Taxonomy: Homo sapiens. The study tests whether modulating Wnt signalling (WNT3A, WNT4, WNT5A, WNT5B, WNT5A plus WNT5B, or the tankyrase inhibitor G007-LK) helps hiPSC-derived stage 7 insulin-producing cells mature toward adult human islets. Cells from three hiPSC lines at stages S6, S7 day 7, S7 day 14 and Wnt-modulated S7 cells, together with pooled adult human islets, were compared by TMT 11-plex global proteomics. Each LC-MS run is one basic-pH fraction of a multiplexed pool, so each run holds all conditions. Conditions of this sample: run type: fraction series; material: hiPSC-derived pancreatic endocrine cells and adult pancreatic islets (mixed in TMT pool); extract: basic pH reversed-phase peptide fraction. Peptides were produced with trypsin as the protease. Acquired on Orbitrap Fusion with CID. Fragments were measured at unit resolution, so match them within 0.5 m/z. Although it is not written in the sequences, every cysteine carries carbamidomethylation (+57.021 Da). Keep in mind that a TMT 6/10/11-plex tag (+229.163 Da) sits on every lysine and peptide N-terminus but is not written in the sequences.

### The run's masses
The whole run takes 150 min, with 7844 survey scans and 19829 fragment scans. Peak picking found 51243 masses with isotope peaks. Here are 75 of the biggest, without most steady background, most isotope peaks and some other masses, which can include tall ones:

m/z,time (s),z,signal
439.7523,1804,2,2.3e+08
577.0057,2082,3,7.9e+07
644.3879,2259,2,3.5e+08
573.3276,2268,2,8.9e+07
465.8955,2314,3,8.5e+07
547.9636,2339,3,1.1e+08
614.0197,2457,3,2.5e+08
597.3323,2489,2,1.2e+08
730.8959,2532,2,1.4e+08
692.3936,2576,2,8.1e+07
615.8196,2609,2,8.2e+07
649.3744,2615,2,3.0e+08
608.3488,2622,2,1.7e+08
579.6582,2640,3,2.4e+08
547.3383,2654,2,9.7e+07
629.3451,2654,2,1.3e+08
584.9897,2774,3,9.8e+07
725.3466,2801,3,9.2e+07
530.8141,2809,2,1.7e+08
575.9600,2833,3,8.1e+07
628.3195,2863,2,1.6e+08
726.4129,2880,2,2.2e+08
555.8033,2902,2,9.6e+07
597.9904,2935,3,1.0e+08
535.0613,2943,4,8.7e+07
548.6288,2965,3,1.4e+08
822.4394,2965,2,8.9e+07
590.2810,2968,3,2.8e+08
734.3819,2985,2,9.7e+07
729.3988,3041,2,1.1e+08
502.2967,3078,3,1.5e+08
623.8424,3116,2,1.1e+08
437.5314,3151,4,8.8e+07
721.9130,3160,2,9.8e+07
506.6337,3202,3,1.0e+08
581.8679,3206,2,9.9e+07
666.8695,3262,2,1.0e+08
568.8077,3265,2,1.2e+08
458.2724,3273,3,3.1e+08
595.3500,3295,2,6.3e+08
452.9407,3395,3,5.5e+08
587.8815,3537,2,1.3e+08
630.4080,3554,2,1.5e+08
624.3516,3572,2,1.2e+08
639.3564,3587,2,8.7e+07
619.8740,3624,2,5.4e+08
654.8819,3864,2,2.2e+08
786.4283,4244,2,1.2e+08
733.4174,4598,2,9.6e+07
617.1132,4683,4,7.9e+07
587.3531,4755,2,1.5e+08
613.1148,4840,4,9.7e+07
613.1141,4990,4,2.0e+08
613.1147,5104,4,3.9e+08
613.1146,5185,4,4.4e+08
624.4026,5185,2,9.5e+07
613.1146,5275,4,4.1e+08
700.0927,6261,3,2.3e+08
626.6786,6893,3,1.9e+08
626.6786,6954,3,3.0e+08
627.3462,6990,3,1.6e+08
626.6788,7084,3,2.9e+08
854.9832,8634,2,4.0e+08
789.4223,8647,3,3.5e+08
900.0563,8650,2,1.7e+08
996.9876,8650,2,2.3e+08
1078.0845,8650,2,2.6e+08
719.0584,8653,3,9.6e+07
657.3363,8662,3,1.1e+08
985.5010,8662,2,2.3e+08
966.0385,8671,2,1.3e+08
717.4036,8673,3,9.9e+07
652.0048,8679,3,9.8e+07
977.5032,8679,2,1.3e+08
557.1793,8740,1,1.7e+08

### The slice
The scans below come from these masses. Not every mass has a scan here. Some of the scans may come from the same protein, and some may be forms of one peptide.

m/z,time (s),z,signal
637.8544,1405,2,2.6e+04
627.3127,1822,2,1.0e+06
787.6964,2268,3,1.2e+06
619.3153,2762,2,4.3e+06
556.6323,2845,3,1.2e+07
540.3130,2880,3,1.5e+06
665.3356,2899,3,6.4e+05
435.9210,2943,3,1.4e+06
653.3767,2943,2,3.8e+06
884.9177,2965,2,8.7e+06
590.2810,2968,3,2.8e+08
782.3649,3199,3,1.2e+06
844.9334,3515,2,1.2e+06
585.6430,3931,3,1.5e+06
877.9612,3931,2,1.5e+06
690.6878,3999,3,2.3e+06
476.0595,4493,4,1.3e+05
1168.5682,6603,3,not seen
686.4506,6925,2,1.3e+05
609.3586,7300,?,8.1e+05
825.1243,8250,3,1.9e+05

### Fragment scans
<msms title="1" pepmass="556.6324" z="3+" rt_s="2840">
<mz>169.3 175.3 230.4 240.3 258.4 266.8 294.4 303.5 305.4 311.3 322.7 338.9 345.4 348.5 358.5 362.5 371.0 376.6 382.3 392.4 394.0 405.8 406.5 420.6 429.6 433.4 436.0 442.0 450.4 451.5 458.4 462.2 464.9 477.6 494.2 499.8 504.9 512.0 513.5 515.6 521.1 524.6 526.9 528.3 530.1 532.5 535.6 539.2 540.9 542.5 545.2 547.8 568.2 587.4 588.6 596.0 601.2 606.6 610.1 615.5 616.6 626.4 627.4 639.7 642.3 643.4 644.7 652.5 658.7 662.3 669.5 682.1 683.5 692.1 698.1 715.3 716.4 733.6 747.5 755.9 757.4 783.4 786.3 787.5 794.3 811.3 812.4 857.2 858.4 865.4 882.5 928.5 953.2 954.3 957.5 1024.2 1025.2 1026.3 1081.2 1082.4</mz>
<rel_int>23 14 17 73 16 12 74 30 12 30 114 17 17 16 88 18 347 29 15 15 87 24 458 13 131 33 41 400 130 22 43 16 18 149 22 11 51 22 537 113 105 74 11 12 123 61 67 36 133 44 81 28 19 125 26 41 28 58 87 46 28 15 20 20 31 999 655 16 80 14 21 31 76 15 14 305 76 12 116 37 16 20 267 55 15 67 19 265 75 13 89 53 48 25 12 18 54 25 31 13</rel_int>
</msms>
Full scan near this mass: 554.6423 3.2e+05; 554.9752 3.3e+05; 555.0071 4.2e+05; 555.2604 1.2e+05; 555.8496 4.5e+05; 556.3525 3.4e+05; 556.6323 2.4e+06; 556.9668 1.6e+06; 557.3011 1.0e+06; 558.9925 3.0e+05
Shortlist:
  DLGQPAAAAGHFQR, probability 99%
From: 40-kDa huntingtin-associated protein (F8A1, P23610)
Peak labels: 643.4 -> b4 | 644.7 -> y5 | 513.5 -> y10(2+) | 406.5 -> b6(2+) | 442.0 -> b7(2+) or y13(3+) | 371.0 -> b5(2+) | 715.3 -> y6 | 786.3 -> y7 | 857.2 -> y8 | 477.6 -> b8(2+) | 429.6 -> y8(2+) | 450.4 -> y3 | 587.4 -> y4 | 747.5 -> b13(2+) | 882.5 -> b7 | 358.5 -> y6(2+) | 394.0 -> y7(2+) | 610.1 -> b11(2+) | 716.4 -> y6 isotope | 683.5 -> b12(2+) | 858.4 -> y8 isotope | 787.5 -> y7 isotope | 928.5 -> y9 | 458.4 -> b2 | 451.5 -> y3 isotope

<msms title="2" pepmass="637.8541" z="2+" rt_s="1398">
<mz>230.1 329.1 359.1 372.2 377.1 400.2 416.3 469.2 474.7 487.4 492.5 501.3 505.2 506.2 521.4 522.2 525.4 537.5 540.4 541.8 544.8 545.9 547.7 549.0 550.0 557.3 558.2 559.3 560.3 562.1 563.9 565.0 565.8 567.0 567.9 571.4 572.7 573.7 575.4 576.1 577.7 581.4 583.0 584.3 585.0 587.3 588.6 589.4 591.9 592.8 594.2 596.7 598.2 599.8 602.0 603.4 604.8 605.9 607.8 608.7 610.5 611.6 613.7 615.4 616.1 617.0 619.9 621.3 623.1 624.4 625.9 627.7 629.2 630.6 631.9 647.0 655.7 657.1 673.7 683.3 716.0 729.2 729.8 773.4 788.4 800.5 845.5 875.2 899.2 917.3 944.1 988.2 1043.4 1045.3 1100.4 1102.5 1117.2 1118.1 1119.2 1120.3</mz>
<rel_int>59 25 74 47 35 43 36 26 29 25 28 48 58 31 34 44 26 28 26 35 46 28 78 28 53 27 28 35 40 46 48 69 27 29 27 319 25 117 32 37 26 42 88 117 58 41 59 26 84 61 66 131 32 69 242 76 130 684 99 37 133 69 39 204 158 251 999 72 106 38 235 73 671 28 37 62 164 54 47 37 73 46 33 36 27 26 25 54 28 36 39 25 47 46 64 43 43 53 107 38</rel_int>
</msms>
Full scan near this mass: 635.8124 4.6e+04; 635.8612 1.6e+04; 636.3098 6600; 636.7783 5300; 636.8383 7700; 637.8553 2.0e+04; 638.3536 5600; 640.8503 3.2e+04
Shortlist:
  GLSTQGGNVGR, probability 90%
From: Asialoglycoprotein receptor 1 (ASGR1, P07306)
Peak labels: 629.2 -> prec-H2O(2+) | 372.2 -> a2 | 1043.4 -> b9 | 400.2 -> b2 | 773.4 -> b6 | 559.3 -> y6 | 788.4 -> y8 | 469.2 -> b3-H2O | 487.4 -> b3

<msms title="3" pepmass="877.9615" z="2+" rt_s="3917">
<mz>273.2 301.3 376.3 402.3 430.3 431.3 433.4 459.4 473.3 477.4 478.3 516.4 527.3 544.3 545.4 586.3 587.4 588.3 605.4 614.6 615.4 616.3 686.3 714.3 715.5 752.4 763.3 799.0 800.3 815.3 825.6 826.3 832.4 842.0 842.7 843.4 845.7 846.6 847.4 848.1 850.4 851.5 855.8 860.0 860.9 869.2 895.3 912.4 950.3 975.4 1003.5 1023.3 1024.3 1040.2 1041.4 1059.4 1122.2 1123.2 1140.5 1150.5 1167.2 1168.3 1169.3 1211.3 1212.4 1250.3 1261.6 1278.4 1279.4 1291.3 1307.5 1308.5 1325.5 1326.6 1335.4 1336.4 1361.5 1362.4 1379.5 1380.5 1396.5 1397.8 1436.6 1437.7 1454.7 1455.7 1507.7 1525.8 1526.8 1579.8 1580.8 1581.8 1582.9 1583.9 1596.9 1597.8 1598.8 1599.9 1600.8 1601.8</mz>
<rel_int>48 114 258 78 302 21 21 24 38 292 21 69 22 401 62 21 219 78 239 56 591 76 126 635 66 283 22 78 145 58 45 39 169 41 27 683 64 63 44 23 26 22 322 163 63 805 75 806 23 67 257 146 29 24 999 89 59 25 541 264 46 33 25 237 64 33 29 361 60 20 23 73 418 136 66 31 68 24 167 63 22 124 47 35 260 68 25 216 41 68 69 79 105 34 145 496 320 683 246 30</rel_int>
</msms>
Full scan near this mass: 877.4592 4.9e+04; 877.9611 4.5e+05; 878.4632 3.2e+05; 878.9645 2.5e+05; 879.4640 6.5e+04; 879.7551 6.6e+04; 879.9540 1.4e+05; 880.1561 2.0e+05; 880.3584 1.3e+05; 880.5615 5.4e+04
Shortlist:
  AENAVECFQTK, probability 99%
From: Alpha-fetoprotein (AFP, P02771)
Peak labels: 1041.4 -> y6 | 912.4 -> y5 | 869.2 -> prec-H2O(2+) | 843.4 -> b6 | 714.3 -> b5 | 615.4 -> b4 | 1140.5 -> y7 | 1325.5 -> y9 | 544.3 -> b3 | 430.3 -> b2 | 477.4 -> y2 | 752.4 -> y4 | 1150.5 -> b8 | 1454.7 -> y10 | 376.3 -> y1 | 1003.5 -> b7 | 605.4 -> y3 | 587.4 -> a4 or y3-H2O | 1379.5 -> b10 | 1326.6 -> y9 isotope | 686.3 -> a5 | 301.3 -> b1 | 402.3 -> a2 | 616.3 -> b4 isotope | 516.4 -> a3 | 1455.7 -> y10 isotope | 715.5 -> b5 isotope | 1380.5 -> b10 isotope | 545.4 -> b3 isotope | 273.2 -> a1 | 1436.6 -> y10-H2O | 1261.6 -> b9-NH3 | 459.4 -> y2-H2O | 527.3 -> b3-NH3 | 431.3 -> b2 isotope | 478.3 -> y2 isotope

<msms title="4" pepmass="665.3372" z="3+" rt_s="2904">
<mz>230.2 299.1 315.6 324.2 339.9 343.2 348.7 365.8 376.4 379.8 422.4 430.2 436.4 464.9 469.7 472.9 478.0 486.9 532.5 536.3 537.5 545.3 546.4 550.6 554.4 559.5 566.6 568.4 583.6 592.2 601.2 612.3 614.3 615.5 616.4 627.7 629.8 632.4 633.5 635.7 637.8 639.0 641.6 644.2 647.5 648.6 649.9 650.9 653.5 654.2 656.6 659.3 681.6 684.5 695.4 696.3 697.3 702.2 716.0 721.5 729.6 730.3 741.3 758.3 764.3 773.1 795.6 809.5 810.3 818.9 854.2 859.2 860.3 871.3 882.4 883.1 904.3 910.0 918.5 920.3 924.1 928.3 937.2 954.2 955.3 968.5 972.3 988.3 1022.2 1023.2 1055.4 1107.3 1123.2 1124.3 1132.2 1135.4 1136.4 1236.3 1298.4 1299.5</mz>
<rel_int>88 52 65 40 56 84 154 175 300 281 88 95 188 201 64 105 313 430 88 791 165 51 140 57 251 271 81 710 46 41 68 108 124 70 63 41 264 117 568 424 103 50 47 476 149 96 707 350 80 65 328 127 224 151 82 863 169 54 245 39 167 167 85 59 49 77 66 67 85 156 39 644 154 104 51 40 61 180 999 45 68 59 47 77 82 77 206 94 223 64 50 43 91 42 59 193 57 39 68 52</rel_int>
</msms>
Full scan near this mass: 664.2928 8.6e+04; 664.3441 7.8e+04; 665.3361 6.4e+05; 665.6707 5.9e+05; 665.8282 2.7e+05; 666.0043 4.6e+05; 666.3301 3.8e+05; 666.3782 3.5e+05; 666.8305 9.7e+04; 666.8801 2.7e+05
Shortlist:
  RENELTYYCCK, probability 99%
From: CD59 glycoprotein (CD59, P13987)
Peak labels: 696.3 -> y3 | 536.3 -> y2 | 568.4 -> b7(2+) | 649.9 -> b8(2+) | 859.2 -> y4 | 486.9 -> b6(2+) | 376.4 -> y1 | 379.8 -> b4(2+) | 972.3 -> b6 | 1135.4 -> b7 | 436.4 -> b5(2+) | 697.3 -> y3 isotope | 729.6 -> b9(2+) | 537.5 -> y2 isotope | 860.3 -> y4 isotope | 348.7 -> y3(2+) | 659.3 -> prec-H2O(3+) | 612.3 -> b3-NH3 | 871.3 -> b5 | 430.2 -> y4(2+) | 741.3 -> b4-NH3 | 810.3 -> b10(2+) | 601.2 -> a3 | 1298.4 -> b8 | 758.3 -> b4 | 1136.4 -> b7 isotope | 1299.5 -> b8 isotope

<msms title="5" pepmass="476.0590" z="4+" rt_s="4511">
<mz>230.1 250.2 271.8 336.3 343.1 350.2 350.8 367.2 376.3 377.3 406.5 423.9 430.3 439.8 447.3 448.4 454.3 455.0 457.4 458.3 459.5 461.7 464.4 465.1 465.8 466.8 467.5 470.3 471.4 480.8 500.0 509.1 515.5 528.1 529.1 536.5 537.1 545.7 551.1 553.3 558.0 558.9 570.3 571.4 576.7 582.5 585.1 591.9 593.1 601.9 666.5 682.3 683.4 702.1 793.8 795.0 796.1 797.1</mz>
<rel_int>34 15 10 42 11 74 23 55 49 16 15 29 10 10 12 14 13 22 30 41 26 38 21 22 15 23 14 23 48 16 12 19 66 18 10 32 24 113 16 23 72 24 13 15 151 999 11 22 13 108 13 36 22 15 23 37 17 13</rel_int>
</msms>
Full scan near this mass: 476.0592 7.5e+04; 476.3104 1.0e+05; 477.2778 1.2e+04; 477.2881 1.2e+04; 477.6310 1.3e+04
Shortlist:
  LRAEIENIKK, probability 99%
From: Keratin, type II cytoskeletal 4 (KRT4, P19013) (or a close relative), a common contaminant
Peak labels: 576.7 -> b8-NH3(2+) | 545.7 -> y5(2+) | 601.9 -> y6(2+) | 376.3 -> y1 | 377.3 -> y1 isotope

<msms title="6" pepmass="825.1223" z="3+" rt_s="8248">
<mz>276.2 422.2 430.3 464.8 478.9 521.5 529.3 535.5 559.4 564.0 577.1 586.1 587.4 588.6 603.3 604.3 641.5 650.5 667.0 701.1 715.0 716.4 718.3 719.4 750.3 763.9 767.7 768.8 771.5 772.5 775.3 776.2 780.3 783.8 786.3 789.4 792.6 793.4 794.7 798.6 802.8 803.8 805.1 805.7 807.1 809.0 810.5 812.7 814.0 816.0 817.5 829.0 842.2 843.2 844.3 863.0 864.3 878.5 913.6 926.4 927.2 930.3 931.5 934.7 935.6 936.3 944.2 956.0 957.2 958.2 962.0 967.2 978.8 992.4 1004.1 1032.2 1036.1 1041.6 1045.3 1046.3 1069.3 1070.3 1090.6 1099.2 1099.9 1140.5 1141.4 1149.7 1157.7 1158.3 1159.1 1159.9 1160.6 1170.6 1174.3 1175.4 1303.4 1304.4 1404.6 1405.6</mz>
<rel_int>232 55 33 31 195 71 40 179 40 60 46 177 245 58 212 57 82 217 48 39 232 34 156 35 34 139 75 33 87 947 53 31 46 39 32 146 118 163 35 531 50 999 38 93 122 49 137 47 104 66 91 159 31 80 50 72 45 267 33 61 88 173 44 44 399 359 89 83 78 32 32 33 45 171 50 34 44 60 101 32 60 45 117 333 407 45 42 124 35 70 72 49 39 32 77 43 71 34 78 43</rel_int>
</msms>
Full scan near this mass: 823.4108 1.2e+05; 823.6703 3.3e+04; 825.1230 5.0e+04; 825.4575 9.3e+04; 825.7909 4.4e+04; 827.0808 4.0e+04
Shortlist:
  KPGTNLTEEDLVDIVDTR, probability 99%
From: UPF0489 protein C5orf22 (C5orf22, Q49AR2)
Peak labels: 772.5 -> b10(2+) | 1099.9 -> b16(2+) | 936.3 -> b13(2+) | 878.5 -> b12(2+) | 587.4 -> b1 | 276.2 -> y2 | 715.0 -> b9(2+) | 650.5 -> b8(2+) | 603.3 -> y5 | 478.9 -> b5(2+) | 535.5 -> b6(2+) | 586.1 -> b7(2+) | 930.3 -> y8 | 992.4 -> b14(2+) | 829.0 -> b11(2+) | 718.3 -> y6 | 763.9 -> b10-NH3(2+) or b10-H2O(2+) | 1090.6 -> b16-H2O(2+) | 1045.3 -> y9 | 817.5 -> y7 | 944.2 -> y17(2+) | 927.2 -> b13-H2O(2+) | 1404.6 -> y12 | 588.6 -> b1 isotope | 604.3 -> y5 isotope | 931.5 -> y8 isotope | 1405.6 -> y12 isotope | 559.4 -> a1 | 719.4 -> y6 isotope | 1046.3 -> y9 isotope | 1170.6 -> b7

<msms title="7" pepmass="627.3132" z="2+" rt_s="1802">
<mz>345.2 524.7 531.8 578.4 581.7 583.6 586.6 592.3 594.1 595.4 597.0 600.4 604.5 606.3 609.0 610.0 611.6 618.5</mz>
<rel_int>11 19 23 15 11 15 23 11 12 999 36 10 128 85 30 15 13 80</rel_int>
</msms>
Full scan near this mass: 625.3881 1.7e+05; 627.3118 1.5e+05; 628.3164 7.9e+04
Shortlist:
  DLCSQVM[Oxidation]R, probability 90%
From: ATP-dependent RNA helicase DDX54 (DDX54, Q8TDD1)
Peak labels: no ion series assigned

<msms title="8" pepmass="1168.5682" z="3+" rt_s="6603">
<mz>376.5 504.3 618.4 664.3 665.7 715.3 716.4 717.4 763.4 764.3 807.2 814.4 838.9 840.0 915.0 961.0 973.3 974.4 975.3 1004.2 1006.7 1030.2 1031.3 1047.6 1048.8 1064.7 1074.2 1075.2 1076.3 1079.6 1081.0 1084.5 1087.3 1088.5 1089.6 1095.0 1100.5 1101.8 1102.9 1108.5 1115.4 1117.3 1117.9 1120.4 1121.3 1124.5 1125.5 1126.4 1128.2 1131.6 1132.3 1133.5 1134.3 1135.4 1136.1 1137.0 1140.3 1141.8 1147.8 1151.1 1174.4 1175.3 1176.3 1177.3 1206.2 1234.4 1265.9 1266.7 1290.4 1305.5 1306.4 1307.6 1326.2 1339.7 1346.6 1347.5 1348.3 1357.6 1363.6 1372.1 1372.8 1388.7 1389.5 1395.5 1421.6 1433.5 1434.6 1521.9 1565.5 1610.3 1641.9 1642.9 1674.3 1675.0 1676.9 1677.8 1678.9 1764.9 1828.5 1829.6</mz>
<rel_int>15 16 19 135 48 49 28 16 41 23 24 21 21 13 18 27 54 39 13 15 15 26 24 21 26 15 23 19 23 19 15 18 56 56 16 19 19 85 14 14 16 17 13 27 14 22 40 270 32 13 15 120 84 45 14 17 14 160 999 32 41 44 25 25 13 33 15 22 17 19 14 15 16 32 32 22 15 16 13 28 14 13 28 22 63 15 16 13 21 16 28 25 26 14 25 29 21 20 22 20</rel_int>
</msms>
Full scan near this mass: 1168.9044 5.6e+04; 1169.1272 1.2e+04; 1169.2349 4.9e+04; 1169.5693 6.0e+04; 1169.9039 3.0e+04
Shortlist:
  RITDVM[Oxidation]ICAGASGVSSCM[Oxidation]GDSGGPLVCQK, probability 99%
From: Chymotrypsinogen B2 (CTRB2, Q6GPI1) (or a close relative)
Peak labels: 1126.4 -> y21-H2O(2+) | 664.3 -> y3 | 1087.3 -> y8 | 973.3 -> y6 | 715.3 -> b4 | 763.4 -> y4 | 1174.4 -> y9 | 974.4 -> y6 isotope | 1234.4 -> b8 | 1346.6 -> y11 | 716.4 -> b4 isotope | 764.3 -> y4 isotope | 1347.5 -> y11 isotope | 814.4 -> b5 | 838.9 -> b14(2+)

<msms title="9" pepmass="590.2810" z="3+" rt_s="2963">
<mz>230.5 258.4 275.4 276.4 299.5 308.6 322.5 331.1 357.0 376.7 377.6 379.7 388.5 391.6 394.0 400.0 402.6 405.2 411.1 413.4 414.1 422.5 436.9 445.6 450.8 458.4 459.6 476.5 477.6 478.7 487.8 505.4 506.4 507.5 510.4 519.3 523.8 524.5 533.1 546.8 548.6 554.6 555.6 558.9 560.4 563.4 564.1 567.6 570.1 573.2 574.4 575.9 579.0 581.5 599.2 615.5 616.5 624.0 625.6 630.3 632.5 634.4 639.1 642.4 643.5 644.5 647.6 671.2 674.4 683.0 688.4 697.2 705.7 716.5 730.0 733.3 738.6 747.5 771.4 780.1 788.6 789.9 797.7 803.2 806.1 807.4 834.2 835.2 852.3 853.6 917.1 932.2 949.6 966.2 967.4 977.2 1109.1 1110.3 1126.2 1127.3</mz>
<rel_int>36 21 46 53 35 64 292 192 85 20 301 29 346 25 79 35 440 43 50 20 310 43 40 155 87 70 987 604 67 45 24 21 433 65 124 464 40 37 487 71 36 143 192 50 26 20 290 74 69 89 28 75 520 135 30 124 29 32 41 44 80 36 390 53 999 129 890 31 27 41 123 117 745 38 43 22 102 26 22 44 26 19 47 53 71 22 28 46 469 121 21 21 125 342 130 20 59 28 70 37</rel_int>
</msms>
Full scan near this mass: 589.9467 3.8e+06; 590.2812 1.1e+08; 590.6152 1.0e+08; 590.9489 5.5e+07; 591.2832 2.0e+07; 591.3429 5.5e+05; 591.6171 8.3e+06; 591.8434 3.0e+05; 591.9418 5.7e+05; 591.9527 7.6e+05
Shortlist:
  FEHCNFNDVTTR, probability 99%
From: CD59 glycoprotein (CD59, P13987)
Peak labels: 643.5 -> b3 | 459.6 -> b5(2+) | 647.6 -> b8(2+) | 705.7 -> y6 | 476.5 -> y4 | 533.1 -> b6(2+) | 402.6 -> b4(2+) | 506.4 -> b2 | 377.6 -> y3 or b1 | 322.5 -> b3(2+) | 564.1 -> y9(2+) | 644.5 -> b3 isotope | 949.6 -> y8-NH3 | 615.5 -> a3 | 697.2 -> y11(2+) or b9(2+) | 738.6 -> b10-H2O(2+) | 632.5 -> y10(2+) | 477.6 -> y4 isotope | 507.5 -> b2 isotope | 276.4 -> y2

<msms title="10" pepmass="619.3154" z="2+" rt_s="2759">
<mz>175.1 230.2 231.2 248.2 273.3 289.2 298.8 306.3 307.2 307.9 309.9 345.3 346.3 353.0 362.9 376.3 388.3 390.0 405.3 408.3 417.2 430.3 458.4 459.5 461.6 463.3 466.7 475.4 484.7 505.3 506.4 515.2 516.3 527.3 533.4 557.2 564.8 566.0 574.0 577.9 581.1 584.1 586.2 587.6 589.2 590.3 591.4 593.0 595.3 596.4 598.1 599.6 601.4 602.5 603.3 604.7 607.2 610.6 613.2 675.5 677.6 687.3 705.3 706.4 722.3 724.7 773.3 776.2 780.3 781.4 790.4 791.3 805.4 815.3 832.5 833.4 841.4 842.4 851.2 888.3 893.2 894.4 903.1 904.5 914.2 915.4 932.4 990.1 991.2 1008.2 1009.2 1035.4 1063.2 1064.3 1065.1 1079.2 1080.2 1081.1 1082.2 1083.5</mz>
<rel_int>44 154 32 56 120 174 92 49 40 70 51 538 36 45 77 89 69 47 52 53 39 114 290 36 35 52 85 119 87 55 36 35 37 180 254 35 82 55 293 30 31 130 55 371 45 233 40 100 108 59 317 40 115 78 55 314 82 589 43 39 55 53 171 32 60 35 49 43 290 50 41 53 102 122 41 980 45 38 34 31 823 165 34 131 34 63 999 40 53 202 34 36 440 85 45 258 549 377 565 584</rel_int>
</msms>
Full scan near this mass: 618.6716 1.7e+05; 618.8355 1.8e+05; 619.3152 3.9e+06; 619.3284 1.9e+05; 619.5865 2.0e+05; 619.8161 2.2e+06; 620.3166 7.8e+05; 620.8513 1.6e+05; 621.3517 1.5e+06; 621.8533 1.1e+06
Shortlist:
  DLCSQVMR, probability 99%
From: ATP-dependent RNA helicase DDX54 (DDX54, Q8TDD1)
Peak labels: 932.4 -> b6 | 833.4 -> b5 | 893.2 -> y7 | 610.6 -> prec-H2O(2+) | 345.3 -> b1 | 458.4 -> b2 | 780.3 -> y6 | 533.4 -> y4 | 590.3 -> a3 | 289.2 -> y2-NH3 | 705.3 -> b4 | 894.4 -> y7 isotope | 815.3 -> b5-H2O | 430.3 -> a2 | 805.4 -> a5 | 388.3 -> y3-NH3 | 915.4 -> b6-NH3 | 687.3 -> b4-H2O | 405.3 -> y3 | 781.4 -> y6 isotope | 306.3 -> y2 | 175.1 -> y1 | 516.3 -> y4-NH3 | 459.5 -> b2 isotope | 706.4 -> b4 isotope

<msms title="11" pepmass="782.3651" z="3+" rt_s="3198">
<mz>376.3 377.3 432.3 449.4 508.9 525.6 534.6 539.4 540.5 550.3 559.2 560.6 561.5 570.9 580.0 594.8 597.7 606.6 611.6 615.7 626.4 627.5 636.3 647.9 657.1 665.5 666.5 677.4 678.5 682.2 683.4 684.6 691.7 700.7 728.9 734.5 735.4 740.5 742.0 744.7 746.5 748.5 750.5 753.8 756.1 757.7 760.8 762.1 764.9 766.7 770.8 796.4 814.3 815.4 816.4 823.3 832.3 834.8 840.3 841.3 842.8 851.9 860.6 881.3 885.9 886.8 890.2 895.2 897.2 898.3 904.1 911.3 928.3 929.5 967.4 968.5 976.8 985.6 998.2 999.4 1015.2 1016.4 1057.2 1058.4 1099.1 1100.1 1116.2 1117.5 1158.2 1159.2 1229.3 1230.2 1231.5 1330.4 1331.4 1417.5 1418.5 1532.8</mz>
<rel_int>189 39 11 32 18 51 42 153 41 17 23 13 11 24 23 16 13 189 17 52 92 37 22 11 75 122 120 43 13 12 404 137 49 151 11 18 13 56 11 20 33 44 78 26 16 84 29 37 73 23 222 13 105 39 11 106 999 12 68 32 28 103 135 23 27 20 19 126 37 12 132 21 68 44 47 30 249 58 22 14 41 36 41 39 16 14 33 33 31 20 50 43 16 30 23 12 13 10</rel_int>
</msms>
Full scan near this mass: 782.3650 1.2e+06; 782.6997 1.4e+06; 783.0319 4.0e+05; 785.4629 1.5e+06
Shortlist:
  SDSGTYGCTATSNMGSYK, probability 99%
From: Cell adhesion molecule 3 (CADM3, Q8N126)
Peak labels: 832.3 -> b14(2+) | 683.4 -> y4 | 976.8 -> b17-H2O(2+) or b17-NH3(2+) | 606.6 -> b10-H2O(2+) | 376.3 -> y1 | 539.4 -> y2 | 684.6 -> y4 isotope | 860.6 -> b15(2+) | 904.1 -> b16(2+) | 895.2 -> b16-H2O(2+) | 665.5 -> y4-H2O or b11(2+) | 814.3 -> y5 | 626.4 -> y3 | 985.6 -> b17(2+) | 677.4 -> b5 | 1015.2 -> y17(2+) | 540.5 -> y2 isotope | 377.3 -> y1 isotope | 815.4 -> y5 isotope | 627.5 -> y3 isotope | 678.5 -> b5 isotope

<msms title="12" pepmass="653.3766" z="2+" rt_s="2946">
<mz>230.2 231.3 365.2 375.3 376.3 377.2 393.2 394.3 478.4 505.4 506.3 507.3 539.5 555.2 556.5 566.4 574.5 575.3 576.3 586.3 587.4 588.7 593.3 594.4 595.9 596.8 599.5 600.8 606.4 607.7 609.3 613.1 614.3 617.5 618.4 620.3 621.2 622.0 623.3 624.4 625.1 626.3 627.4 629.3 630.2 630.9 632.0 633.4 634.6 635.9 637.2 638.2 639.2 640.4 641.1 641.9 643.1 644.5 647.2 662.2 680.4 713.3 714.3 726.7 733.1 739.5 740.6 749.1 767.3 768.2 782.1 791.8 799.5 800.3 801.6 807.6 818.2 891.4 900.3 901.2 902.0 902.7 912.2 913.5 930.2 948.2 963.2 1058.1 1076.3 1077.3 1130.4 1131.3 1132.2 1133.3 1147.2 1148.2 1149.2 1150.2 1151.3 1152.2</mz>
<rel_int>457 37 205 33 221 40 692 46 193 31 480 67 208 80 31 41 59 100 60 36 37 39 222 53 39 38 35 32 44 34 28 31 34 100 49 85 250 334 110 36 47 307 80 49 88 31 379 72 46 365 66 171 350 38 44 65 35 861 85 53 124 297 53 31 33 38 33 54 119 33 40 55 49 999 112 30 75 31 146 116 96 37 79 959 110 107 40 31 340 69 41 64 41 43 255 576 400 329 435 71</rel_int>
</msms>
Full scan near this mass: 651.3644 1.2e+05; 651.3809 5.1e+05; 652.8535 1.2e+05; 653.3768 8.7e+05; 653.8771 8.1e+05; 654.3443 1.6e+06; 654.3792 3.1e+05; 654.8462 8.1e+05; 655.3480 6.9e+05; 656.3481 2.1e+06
Shortlist:
  YISSSYK, probability 99%
From: ATP-dependent RNA helicase DDX54 (DDX54, Q8TDD1)
Peak labels: 800.3 -> y5 | 913.5 -> y6 | 644.5 -> prec-H2O(2+) | 393.2 -> b1 | 506.3 -> b2 | 626.3 -> y3 | 713.3 -> y4 | 593.3 -> b3 | 376.3 -> y1 | 539.5 -> y2 | 365.2 -> a1 | 478.4 -> a2 | 680.4 -> b4 | 767.3 -> b5 | 575.3 -> b3-H2O | 627.4 -> y3 isotope | 507.3 -> b2 isotope | 714.3 -> y4 isotope | 594.4 -> b3 isotope | 394.3 -> b1 isotope | 377.2 -> y1 isotope | 768.2 -> b5 isotope | 609.3 -> y3-NH3

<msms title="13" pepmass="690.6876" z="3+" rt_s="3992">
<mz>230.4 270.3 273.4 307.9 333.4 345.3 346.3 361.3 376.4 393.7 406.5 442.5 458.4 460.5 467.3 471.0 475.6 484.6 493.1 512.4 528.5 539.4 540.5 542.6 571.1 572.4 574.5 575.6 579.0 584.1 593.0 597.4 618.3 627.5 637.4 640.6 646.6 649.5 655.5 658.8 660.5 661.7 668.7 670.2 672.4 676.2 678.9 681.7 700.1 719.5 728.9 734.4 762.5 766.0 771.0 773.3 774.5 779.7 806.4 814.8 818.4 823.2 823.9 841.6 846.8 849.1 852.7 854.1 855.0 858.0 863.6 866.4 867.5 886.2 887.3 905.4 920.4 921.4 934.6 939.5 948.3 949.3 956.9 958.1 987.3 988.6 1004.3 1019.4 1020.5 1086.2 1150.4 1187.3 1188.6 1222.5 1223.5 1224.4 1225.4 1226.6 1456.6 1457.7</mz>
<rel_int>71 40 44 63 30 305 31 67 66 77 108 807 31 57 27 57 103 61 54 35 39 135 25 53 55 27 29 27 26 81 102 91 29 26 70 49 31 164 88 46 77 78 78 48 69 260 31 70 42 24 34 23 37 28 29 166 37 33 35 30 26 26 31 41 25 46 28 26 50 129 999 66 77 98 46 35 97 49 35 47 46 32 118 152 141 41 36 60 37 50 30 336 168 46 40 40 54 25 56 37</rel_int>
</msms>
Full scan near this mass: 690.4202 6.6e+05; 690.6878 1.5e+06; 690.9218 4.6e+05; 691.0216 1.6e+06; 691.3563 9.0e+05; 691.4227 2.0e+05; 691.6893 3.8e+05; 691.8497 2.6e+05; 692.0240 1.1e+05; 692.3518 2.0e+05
Shortlist:
  DLRPGDTVTITCSSYR, probability 99%
From: CD276 antigen (CD276, Q5ZPR3)
Peak labels: 863.6 -> y15(2+) | 442.5 -> b6(2+) | 1187.3 -> y10 | 345.3 -> b1 | 773.3 -> y6 | 649.5 -> b10(2+) | 987.3 -> y8 | 858.0 -> b14-H2O(2+) | 593.0 -> b9(2+) | 886.2 -> y7 | 584.1 -> b9-H2O(2+) or b9-NH3(2+) | 1456.6 -> y13 | 887.3 -> y7 isotope | 774.5 -> y6 isotope | 1457.7 -> y13 isotope

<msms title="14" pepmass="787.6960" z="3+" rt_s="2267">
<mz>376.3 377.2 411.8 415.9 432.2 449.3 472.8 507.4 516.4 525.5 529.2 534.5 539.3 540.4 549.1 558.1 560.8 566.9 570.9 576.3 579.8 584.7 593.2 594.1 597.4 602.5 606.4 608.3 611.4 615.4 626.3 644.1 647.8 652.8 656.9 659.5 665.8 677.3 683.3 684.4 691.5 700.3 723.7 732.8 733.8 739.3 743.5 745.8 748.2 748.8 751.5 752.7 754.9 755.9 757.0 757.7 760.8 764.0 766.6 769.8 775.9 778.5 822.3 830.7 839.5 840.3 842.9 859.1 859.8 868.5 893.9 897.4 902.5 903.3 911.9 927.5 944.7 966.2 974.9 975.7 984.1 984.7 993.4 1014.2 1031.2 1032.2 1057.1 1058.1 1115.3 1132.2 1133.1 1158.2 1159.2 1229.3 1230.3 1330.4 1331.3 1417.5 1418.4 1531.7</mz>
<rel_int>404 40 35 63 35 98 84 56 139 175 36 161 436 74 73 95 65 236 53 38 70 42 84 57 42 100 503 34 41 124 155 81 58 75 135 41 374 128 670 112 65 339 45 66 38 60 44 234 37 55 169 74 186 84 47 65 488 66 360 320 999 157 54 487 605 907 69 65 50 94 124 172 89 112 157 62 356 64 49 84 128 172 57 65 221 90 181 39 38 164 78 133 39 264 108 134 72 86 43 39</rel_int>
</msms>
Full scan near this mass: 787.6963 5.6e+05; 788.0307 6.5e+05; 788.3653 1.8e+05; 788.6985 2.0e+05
Against scan 11, the neutral mass is about 15.99 Da heavier. Shared peaks include that scan's b5, y1, y2, y3 and y4. Shifted by that mass, divided by the ion's charge: that scan's b15(2+) to 868.5, b16(2+) to 911.9, b17(2+) to 993.4.
Shortlist:
  SDSGTYGCTATSNM[Oxidation]GSYK, probability 99%
From: Cell adhesion molecule 3 (CADM3, Q8N126)
Peak labels: 840.3 -> b6 | 683.3 -> y4 | 839.5 -> b14(2+) | 606.4 -> b10-H2O(2+) | 830.7 -> y5 or b14-H2O(2+) | 539.3 -> y2 | 376.3 -> y1 | 665.8 -> b11(2+) | 766.6 -> b13(2+) | 944.7 -> y6 | 700.3 -> b12-H2O(2+) | 566.9 -> y8(2+) | 897.4 -> b7 | 911.9 -> b16(2+) | 626.3 -> y3 | 516.4 -> y7(2+) | 656.9 -> b11-H2O(2+) | 1330.4 -> b11 | 677.3 -> b5 | 615.4 -> b10(2+) | 893.9 -> y14(2+) | 684.4 -> y4 isotope | 602.5 -> y9(2+) | 449.3 -> b7(2+) | 868.5 -> b15(2+) | 1417.5 -> b12 | 593.2 -> y9-H2O(2+) | 472.8 -> y6(2+) | 652.8 -> y10(2+) | 540.4 -> y2 isotope | 1331.3 -> b11 isotope | 579.8 -> b9(2+) | 842.9 -> y13(2+) | 732.8 -> y11(2+) | 415.9 -> y5(2+) | 927.5 -> y6-NH3 | 993.4 -> b17(2+) | 822.3 -> b6-H2O | 1418.4 -> b12 isotope | 377.2 -> y1 isotope | 1531.7 -> b13 | 576.3 -> b4 | 432.2 -> b2 | 608.3 -> y3-H2O

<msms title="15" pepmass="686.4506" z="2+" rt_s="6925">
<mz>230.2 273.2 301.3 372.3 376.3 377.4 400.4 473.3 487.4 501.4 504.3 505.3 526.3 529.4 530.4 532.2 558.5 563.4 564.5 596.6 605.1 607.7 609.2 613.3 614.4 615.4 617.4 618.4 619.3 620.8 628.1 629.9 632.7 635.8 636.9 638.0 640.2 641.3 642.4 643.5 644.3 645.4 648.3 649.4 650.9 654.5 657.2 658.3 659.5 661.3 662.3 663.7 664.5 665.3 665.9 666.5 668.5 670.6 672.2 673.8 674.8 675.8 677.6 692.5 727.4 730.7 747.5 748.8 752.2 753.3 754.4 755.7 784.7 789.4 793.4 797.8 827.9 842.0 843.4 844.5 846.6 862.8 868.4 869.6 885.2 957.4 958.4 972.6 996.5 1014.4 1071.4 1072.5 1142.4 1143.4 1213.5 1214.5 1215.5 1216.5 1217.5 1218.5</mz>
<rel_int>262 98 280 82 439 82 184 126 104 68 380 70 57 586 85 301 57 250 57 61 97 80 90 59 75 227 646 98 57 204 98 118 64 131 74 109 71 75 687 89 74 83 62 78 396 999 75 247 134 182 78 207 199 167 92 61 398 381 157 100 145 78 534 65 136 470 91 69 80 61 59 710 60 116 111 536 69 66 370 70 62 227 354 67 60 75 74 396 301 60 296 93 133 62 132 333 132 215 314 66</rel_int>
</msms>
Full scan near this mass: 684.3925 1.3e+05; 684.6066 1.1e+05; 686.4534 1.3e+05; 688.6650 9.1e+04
Shortlist:
  AVELIIQK, probability 99%
From: RNA-binding protein Nova-1 (NOVA1, P51513)
Peak labels: 755.7 -> b5 | 642.4 -> b4 | 617.4 -> y3 | 529.4 -> b3 | 677.6 -> prec-H2O(2+) | 730.7 -> y4 | 376.3 -> y1 | 972.6 -> y6 | 504.3 -> y2 | 843.4 -> y5 | 868.4 -> b6 | 996.5 -> b7 | 301.3 -> b1 | 400.4 -> b2 | 618.4 -> y3 isotope | 273.2 -> a1 | 643.5 -> b4 isotope | 530.4 -> b3 isotope | 377.4 -> y1 isotope | 372.3 -> a2 | 844.5 -> y5 isotope | 505.3 -> y2 isotope | 501.4 -> a3

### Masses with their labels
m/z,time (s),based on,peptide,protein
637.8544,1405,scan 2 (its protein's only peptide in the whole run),GLSTQGGNVGR,ASGR1 (rests on one peptide)
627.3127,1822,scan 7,DLCSQVM[Oxidation]R,DDX54
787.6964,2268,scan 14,SDSGTYGCTATSNM[Oxidation]GSYK,CADM3
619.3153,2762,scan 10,DLCSQVMR,DDX54
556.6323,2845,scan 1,DLGQPAAAAGHFQR,F8A1
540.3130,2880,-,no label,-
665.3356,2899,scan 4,RENELTYYCCK,CD59
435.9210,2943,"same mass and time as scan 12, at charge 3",YISSSYK,DDX54
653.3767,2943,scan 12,YISSSYK,DDX54
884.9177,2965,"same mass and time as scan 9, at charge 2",FEHCNFNDVTTR,CD59
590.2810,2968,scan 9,FEHCNFNDVTTR,CD59
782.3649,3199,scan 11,SDSGTYGCTATSNMGSYK,CADM3
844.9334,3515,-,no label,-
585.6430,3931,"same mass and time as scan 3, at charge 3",AENAVECFQTK,AFP
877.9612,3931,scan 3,AENAVECFQTK,AFP
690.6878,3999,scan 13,DLRPGDTVTITCSSYR,CD276
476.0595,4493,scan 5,LRAEIENIKK,"KRT4 (or a close relative), a contaminant"
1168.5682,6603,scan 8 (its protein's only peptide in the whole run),RITDVM[Oxidation]ICAGASGVSSCM[Oxidation]GDSGGPLVCQK,CTRB2 (or a close relative) (rests on one peptide)
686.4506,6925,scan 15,AVELIIQK,NOVA1
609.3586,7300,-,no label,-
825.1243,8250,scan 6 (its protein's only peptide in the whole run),KPGTNLTEEDLVDIVDTR,C5orf22 (rests on one peptide)

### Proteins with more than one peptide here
- Scans 4 and 9: 2 peptides of CD59 glycoprotein (CD59, P13987). These scans cover residues 67-78 and 80-90 of its 128 residues.
- Scans 7, 10 and 12: 2 peptides of ATP-dependent RNA helicase DDX54 (DDX54, Q8TDD1). These scans cover residues 584-591 and 758-764 of its 881 residues.